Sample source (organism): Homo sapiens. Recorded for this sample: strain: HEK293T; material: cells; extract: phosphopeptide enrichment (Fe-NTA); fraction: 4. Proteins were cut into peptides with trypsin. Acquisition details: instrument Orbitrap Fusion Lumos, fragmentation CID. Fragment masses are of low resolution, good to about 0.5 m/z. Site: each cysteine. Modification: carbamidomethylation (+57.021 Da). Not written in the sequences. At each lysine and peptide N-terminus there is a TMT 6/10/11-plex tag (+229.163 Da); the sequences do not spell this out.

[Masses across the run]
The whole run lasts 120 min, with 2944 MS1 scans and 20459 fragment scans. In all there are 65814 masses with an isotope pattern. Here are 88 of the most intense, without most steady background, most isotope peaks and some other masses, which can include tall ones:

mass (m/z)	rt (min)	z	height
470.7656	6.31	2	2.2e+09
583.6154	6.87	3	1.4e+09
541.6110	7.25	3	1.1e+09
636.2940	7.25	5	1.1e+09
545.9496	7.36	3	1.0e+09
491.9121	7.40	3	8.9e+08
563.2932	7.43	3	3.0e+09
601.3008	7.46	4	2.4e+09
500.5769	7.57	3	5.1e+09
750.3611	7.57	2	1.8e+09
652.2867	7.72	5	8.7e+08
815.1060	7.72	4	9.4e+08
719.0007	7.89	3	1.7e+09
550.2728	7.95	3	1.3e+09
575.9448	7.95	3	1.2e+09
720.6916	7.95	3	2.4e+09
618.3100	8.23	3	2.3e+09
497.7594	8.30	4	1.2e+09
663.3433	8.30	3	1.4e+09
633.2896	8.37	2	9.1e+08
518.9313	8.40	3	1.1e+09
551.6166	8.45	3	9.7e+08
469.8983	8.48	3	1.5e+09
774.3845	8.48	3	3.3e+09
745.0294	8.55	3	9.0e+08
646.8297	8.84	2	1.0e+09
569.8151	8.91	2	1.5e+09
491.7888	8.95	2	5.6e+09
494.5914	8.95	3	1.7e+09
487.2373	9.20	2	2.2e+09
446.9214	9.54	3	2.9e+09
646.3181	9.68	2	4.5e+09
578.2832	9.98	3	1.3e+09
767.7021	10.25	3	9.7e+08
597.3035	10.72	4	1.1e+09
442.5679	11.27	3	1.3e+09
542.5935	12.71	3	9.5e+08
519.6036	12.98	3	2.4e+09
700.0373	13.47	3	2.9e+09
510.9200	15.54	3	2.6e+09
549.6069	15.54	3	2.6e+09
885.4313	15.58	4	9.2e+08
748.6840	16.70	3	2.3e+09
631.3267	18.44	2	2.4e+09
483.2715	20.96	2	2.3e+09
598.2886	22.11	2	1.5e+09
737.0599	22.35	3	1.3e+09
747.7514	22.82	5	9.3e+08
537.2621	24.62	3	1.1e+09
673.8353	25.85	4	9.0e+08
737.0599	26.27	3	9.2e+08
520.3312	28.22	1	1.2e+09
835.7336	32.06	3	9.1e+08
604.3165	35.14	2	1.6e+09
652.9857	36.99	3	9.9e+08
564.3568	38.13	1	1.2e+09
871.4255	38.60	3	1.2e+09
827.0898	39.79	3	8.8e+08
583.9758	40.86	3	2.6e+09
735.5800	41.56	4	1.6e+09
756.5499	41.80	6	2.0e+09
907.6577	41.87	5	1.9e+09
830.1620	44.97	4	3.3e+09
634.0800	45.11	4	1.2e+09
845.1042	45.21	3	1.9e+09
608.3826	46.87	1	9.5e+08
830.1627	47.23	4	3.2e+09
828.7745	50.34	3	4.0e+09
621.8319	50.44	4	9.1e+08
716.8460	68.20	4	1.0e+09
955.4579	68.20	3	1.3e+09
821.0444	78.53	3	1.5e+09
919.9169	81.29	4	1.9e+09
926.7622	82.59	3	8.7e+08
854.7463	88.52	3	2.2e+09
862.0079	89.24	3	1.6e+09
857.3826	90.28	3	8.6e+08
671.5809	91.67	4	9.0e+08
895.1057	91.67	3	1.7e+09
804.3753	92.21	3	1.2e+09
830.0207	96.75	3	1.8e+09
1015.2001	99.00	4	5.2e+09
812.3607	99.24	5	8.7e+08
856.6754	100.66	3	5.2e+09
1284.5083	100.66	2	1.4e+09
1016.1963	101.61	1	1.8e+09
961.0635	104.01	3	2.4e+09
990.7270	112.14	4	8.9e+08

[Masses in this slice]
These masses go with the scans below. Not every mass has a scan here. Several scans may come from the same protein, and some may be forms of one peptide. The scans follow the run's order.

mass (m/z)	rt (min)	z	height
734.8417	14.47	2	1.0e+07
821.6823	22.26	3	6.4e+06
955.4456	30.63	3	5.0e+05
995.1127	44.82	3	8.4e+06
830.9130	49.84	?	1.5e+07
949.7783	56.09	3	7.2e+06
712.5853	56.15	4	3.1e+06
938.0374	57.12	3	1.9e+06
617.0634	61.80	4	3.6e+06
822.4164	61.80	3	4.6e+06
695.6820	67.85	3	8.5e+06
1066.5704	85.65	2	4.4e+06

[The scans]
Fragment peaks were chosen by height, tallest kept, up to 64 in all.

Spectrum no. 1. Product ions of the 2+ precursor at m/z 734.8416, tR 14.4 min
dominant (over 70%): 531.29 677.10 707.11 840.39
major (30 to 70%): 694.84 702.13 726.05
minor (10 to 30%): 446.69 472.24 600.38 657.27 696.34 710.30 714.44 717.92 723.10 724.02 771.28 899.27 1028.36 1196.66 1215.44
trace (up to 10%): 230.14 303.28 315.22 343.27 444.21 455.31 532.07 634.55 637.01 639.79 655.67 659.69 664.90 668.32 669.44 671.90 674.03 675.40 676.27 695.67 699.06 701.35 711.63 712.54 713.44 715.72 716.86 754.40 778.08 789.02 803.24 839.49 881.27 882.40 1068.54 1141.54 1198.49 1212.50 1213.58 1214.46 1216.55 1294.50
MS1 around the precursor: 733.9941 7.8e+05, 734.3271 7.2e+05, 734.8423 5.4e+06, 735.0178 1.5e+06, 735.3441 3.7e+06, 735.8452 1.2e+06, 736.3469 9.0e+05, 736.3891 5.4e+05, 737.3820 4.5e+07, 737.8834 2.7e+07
Peptide candidates:
#1 LEQNGS(+79.97)PMGAR [99%]
From: DNA-binding protein SATB2 (SATB2, Q9UPW6)
Peak labels:
y3 303.28
y5 531.29
b1 343.27
b2 472.24
b3 600.38
b4 714.44
b10 1294.50
y7-98 657.27
y8-98 771.28
y10-98 1028.36
b2-17 455.31
b4-18 696.34
b5-17 754.40
b6-98 840.39
b8-98 1068.54
b10-98 1196.66
a1 315.22
precursor-18(2+) 726.05

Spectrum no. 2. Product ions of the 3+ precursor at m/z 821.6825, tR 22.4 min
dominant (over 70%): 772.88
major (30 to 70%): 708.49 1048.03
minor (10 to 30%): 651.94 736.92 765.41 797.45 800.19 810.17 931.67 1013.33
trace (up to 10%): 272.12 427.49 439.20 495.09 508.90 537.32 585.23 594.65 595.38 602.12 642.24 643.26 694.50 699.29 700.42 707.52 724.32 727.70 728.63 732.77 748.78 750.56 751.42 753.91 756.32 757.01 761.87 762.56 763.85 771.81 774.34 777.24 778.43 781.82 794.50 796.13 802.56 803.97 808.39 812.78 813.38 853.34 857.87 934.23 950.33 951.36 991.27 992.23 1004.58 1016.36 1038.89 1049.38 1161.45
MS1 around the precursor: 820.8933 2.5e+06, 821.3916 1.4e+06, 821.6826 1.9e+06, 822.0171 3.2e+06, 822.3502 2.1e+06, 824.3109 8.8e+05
Peptide candidates:
#1 HSMGPGGYGDNLGGGQM(+15.99)YS(+79.97)PR [95%]
#2 HSMGPGGYGDNLGGGQM(+15.99)Y(+79.97)SPR [5%]
From: Pre-B-cell leukemia transcription factor 2 (PBX2, P40425)
Peak labels for the first candidate:
y2 272.12
y4 602.12
y7 934.23
y8 991.27
y9 1048.03
y13(2+) 724.32
y20(2+) 1049.38
b3 585.23
b4 642.24
b6 796.13
b7 853.34
b8 1016.36
b10(2+) 594.65
b11(2+) 651.94
b12(2+) 708.49
b13(2+) 736.92
b14(2+) 765.41
b16(2+) 857.87
b17(2+) 931.67
b18(2+) 1013.33
y9-98 950.33
y14-17(2+) 797.45
y9-98 iso1 951.36
y8 iso1 992.23

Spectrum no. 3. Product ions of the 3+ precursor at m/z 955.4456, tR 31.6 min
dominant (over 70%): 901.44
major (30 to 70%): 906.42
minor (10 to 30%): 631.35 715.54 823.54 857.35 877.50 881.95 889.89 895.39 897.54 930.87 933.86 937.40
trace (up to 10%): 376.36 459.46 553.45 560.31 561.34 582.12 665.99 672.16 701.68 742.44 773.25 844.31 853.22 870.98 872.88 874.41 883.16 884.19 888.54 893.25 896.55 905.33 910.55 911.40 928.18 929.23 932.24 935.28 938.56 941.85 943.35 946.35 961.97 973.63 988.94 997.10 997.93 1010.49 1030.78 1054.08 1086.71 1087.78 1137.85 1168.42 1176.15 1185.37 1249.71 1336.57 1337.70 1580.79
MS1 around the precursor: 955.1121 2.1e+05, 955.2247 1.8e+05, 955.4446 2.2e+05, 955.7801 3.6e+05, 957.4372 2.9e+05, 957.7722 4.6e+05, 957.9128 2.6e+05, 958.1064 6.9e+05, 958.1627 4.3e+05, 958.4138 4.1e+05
Peptide candidates:
#1 KMEEEGVS(+79.97)VSEM(+15.99)EATGAQGPSR isolated at M+1 [95%]
From: Centromere protein T (CENPT, Q96BT3)
Peak labels:
y8 773.25
y9 844.31
y10 973.63
y12 1249.71
y13 1336.57
b5(2+) 553.45
b7(2+) 631.35
b12(2+) 946.35
b13(2+) 1010.49
y18-98(2+) 895.39
b8-98(2+) 665.99
b9-98(2+) 715.54
b11-98(2+) 823.54
b14-98(2+) 997.10
b12-17(2+) or b12-18(2+) 937.40
y13 iso1 1337.70

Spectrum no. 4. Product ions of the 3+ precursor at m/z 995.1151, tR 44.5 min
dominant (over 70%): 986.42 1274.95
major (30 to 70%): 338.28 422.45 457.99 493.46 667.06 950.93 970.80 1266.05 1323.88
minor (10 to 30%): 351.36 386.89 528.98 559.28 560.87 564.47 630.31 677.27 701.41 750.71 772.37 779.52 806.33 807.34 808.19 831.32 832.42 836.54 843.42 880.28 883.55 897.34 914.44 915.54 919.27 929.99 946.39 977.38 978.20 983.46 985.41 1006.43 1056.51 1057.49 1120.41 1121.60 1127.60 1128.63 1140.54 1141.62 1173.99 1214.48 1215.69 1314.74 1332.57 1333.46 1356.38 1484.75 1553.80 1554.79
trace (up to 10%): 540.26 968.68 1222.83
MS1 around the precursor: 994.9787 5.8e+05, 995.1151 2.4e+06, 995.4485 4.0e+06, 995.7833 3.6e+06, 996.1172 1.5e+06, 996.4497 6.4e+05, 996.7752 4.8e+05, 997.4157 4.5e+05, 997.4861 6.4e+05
Peptide candidates:
#1 GGGSAAAAAAAAASGGGVS(+79.97)PDNSIEHSDYR [99%]
From: Pre-B-cell leukemia transcription factor 2 (PBX2, P40425)
Peak labels:
y2 338.28
y4 540.26
y5 677.27
y6 806.33
y7 919.27
y8 1006.43
y9 1120.41
y9(2+) 560.87
y11 1332.57
b5 559.28
b6 630.31
b7(2+) 351.36
b8 772.37
b9 843.42
b9(2+) 422.45
b10 914.44
b10(2+) 457.99
b11 985.41
b11(2+) 493.46
b12 1056.51
b13 1127.60
b13(2+) 564.47
b18 1484.75
b26(2+) 1222.83
b27(2+) 1266.05
b28(2+) 1323.88
y16-98(2+) 836.54
y19-98(2+) 950.93
y20-98(2+) 986.42
b19-98 1553.80
b21-98(2+) 883.55
b26-98(2+) 1173.99
b28-98(2+) 1274.95
b28-18(2+) 1314.74
b29-98(2+) 1356.38
y19(3+) or y11(2+) 667.06
b7 or y12-98(2+) 701.41
y14-98(2+) or y24-18(3+) 779.52
b14 or b26-17(2+) 1214.48
y6 iso1 807.34
b10 iso1 915.54
b12 iso1 1057.49
y9 iso1 1121.60
b13 iso1 1128.63
y11 iso1 1333.46
b19-98 iso1 1554.79

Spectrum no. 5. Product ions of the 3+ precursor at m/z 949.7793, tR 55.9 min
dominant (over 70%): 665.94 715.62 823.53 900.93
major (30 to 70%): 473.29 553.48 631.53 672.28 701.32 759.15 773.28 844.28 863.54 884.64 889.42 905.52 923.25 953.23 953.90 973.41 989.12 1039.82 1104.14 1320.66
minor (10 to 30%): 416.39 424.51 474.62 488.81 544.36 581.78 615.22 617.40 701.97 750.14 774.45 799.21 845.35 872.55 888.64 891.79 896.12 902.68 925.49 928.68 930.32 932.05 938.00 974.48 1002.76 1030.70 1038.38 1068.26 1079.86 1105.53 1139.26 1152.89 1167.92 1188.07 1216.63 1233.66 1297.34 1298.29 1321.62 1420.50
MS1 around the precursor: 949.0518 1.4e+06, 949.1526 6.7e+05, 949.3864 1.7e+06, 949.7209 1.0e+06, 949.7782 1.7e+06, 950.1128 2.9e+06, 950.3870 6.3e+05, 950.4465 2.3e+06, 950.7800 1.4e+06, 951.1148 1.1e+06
Peptide candidates:
#1 KMEEEGVS(+79.97)VSEMEATGAQGPSR [95%]
From: Centromere protein T (CENPT, Q96BT3)
Peak labels:
y4 416.39
y6 615.22
y7 672.28
y8 773.28
y9 844.28
y10 973.41
y12(2+) 617.40
y13 1320.66
b3(2+) 424.51
b4(2+) 488.81
b5 1105.53
b6(2+) 581.78
b7(2+) 631.53
b11(2+) 872.55
b12(2+) 938.00
b13(2+) 1002.76
b14(2+) 1038.38
b17(2+) 1152.89
b18(2+) 1216.63
b8-98(2+) 665.94
b9-98(2+) 715.62
b10-98(2+) 759.15
b11-98(2+) 823.53
b12-98(2+) 889.42
b13-98(2+) 953.90
b14-98(2+) 989.12
b15-98(2+) 1039.82
b16-98(2+) 1068.26
y12 or a7 1233.66
y8 iso1 774.45
y9 iso1 845.35
y10 iso1 974.48
y13 iso1 1321.62

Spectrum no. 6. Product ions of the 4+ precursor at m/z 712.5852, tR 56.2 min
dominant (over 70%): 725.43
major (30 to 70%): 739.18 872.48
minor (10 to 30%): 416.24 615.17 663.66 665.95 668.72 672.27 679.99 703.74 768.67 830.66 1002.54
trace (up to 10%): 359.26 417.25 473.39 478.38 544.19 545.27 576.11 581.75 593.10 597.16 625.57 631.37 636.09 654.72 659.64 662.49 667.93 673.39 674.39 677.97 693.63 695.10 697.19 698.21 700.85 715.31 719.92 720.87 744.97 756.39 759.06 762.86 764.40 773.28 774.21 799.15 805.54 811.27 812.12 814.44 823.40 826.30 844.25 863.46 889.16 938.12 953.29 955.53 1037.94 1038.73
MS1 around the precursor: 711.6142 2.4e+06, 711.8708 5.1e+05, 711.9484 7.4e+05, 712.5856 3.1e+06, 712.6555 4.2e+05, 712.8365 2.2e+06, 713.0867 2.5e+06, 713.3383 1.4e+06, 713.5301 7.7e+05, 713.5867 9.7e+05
Same neutral mass as scan 5, at another charge and at about the same time. Shared peaks include that scan's b12(2+), b13(2+), b14(2+), y4, y6, y7, y8 and y9.
Peptide candidates:
#1 KMEEEGVS(+79.97)VSEMEATGAQGPSR [80%]
#2 KMEEEGVSVS(+79.97)EMEATGAQGPSR [20%]
From: Centromere protein T (CENPT, Q96BT3)
Peak labels for the first candidate:
y3 359.26
y4 416.24
y5 544.19
y6 615.17
y7 672.27
y8 773.28
y9 844.25
b11(2+) 872.48
b12(2+) 938.12
b13(2+) 1002.54
b14(2+) 1037.94
y9-18 826.30
b8-98(2+) 665.95
b11-98(2+) 823.40
y4 iso1 417.25
y5 iso1 545.27
y7 iso1 673.39
y8 iso1 774.21

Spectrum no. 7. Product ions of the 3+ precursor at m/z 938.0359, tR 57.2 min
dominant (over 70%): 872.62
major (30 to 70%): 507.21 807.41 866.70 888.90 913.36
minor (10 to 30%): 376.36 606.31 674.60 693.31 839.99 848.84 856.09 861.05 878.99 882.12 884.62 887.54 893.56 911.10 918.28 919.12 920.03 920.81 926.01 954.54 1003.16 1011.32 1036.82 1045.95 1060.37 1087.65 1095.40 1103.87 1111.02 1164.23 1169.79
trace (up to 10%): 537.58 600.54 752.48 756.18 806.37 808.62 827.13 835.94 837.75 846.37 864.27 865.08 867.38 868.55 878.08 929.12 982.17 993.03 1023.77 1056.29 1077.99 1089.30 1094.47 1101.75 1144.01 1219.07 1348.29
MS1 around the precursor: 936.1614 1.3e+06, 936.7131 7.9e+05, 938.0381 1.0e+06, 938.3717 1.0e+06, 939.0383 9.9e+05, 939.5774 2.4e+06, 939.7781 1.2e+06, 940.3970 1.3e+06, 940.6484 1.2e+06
Peptide candidates:
#1 RVDS(+79.97)DS(+79.97)DS(+79.97)DSEDDINSVMK [45%]
#2 RVDS(+79.97)DS(+79.97)DSDS(+79.97)EDDINSVMK [20%]
#3 RVDS(+79.97)DSDS(+79.97)DS(+79.97)EDDINSVMK [15%]
#4 RVDSDS(+79.97)DS(+79.97)DS(+79.97)EDDINSVMK [15%]
From: Nipped-B-like protein (NIPBL, Q6KC79)
Peak labels for the first candidate:
y2 507.21
y3 606.31
y4 693.31
y5 807.41
y15(2+) 1023.77
b12(2+) 888.90
b14(2+) 1003.16
b15(2+) 1060.37
b16(2+) 1103.87
b18(2+) 1219.07
b5-18 864.27
b9-98 1348.29
b14-98(2+) 954.54
b15-98(2+) 1011.32
b18-98(2+) 1169.79
y17(2+) or b7 1164.23

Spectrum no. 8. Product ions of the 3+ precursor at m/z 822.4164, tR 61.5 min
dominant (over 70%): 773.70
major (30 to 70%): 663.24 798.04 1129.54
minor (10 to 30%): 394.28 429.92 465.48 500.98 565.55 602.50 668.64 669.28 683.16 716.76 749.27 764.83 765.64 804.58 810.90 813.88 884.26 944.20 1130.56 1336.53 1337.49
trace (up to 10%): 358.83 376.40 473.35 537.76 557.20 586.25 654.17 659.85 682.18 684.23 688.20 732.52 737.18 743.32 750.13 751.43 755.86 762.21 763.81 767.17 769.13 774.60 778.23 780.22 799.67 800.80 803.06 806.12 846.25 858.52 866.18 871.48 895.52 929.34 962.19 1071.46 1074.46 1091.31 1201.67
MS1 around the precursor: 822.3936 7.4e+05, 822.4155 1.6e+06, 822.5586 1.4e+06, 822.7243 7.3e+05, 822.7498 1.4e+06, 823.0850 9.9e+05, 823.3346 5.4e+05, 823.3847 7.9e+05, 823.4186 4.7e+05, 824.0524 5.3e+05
Peptide candidates:
#1 TAATAAAAAAEPPAPPPPPPPEED [90%]
From: Retinoblastoma-associated protein (RB1, P06400)
Peak labels:
y5 586.25
y6 683.16
y7 780.22
y10 1071.46
y13 1336.53
b3 473.35
b6(2+) 358.83
b7(2+) 394.28
b8 858.52
b8(2+) 429.92
b9 929.34
b10(2+) 500.98
b11 1129.54
y7-18 762.21
b11 iso1 1130.56
y13 iso1 1337.49

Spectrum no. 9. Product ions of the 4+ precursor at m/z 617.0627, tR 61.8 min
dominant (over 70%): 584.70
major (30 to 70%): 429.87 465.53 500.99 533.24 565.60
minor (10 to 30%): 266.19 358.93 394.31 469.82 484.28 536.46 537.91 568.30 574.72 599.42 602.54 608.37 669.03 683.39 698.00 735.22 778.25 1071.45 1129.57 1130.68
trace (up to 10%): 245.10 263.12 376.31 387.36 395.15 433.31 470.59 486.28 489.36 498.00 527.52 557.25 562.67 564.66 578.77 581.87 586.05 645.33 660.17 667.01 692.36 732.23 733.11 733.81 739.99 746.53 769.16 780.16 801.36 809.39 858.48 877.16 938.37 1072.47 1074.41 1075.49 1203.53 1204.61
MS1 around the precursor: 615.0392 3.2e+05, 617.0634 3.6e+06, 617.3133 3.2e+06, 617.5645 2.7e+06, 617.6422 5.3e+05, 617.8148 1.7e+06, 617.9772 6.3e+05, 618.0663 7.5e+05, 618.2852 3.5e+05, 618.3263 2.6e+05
The same neutral mass as scan 8, in a different charge state and at about the same time. Shared peaks include that scan's b8, b8(2+), b10(2+), b11, y5, y6, y7 and y10.
Peptide candidates:
#1 TAATAAAAAAEPPAPPPPPPPEED [90%]
From: Retinoblastoma-associated protein (RB1, P06400)
Peak labels:
y2 263.12
y5 586.05
y6 683.39
y7 780.16
y10 1071.45
b5 645.33
b6(2+) 358.93
b7(2+) 394.31
b8 858.48
b8(2+) 429.87
b9(2+) 465.53
b10(2+) 500.99
b11 1129.57
b11(2+) 565.60
b14(2+) 698.00
b15(2+) 746.53
y2-18 245.10
y5-18 568.30
y10 iso1 1072.47
b11 iso1 1130.68

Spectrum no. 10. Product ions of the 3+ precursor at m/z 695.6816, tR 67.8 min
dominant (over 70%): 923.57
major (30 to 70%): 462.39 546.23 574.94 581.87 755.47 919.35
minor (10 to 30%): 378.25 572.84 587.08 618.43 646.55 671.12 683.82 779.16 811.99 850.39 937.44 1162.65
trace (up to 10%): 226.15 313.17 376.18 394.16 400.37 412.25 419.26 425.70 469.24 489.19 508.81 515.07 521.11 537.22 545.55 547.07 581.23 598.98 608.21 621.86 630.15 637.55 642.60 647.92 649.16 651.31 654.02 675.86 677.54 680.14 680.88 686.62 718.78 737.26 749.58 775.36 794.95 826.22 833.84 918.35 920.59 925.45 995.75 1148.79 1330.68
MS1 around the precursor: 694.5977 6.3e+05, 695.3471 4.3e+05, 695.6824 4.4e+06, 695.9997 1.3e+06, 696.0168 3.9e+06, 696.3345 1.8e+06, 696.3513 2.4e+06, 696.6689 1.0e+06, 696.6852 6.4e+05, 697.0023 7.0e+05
Peptide candidates:
#1 S(+79.97)PDAVASPGAPAPAPAPFR [99%]
From: Homeobox protein unc-4 homolog (UNCX, A6NJT0)
Peak labels:
y3 419.26
y7 755.47
y7(2+) 378.25
y9 923.57
y9(2+) 462.39
y12(2+) 574.94
y13(2+) 618.43
y14(2+) 654.02
b6 850.39
b7 937.44
b9(2+) 546.23
b10 1162.65
b10(2+) 581.87
b12 1330.68
b7-18 919.35
b9-18(2+) 537.22
b10-18(2+) 572.84
b15-98(2+) 749.58

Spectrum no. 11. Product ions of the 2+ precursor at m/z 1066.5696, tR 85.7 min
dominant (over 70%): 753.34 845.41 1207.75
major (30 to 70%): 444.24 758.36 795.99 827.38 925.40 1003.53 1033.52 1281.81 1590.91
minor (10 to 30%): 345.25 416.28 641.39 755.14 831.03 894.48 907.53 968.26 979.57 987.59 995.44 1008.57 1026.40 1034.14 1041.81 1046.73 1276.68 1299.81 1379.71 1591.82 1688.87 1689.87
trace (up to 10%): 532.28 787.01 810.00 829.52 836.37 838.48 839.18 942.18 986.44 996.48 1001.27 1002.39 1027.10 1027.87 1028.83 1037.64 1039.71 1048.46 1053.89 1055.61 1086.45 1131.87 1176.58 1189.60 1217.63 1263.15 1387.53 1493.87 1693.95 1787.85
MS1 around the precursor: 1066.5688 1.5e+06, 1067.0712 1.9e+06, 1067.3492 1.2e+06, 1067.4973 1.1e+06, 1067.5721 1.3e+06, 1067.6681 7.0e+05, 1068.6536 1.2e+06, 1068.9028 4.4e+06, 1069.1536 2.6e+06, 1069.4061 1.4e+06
Peptide candidates:
#1 DVPPDILLDS(+79.97)PERK [99%]
From: Nipped-B-like protein (NIPBL, Q6KC79)
Peak labels:
y2 532.28
y4 758.36
y5 925.40
y9 1379.71
y11 1591.82
y12 1688.87
y13 1787.85
y13(2+) 894.48
b1 345.25
b2 444.24
b5 753.34
b7 979.57
b9 1207.75
y5-98 827.38
y5-18 907.53
y7-98 1055.61
y9-98 1281.81
y9-98(2+) 641.39
y11-98 1493.87
y12-98 1590.91
y12-98(2+) 795.99
b9-18 1189.60
b10-98 1276.68
a2 416.28
a6 838.48
y12(2+) or y13-98(2+) 845.41

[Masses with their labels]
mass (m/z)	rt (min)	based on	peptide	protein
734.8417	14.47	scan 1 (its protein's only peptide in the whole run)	LEQNGS(+79.97)PMGAR	SATB2 (rests on one peptide)
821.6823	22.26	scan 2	HSMGPGGYGDNLGGGQM(+15.99)YS(+79.97)PR (site uncertain)	PBX2
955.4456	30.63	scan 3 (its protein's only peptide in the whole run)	KMEEEGVS(+79.97)VSEM(+15.99)EATGAQGPSR isolated at M+1	CENPT (rests on one peptide)
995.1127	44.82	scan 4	GGGSAAAAAAAAASGGGVS(+79.97)PDNSIEHSDYR	PBX2
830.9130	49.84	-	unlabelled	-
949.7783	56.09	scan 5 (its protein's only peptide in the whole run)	KMEEEGVS(+79.97)VSEMEATGAQGPSR	CENPT (rests on one peptide)
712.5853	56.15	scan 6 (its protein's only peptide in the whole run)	KMEEEGVS(+79.97)VSEMEATGAQGPSR (site uncertain)	CENPT (rests on one peptide)
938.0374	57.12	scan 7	RVDS(+79.97)DS(+79.97)DS(+79.97)DSEDDINSVMK (site uncertain)	NIPBL
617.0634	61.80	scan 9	TAATAAAAAAEPPAPPPPPPPEED	RB1
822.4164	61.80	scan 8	TAATAAAAAAEPPAPPPPPPPEED	RB1
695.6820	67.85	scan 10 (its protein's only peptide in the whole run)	S(+79.97)PDAVASPGAPAPAPAPFR	UNCX (rests on one peptide)
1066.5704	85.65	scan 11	DVPPDILLDS(+79.97)PERK	NIPBL

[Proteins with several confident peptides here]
- Scans 2 and 4: 2 peptides of Pre-B-cell leukemia transcription factor 2 (PBX2, P40425). These scans cover residues 133-162 and 377-397 of its 430 residues.
- Scans 7 and 11: 2 peptides of Nipped-B-like protein (NIPBL, Q6KC79). These scans cover residues 309-322 and 2506-2524 of its 2804 residues.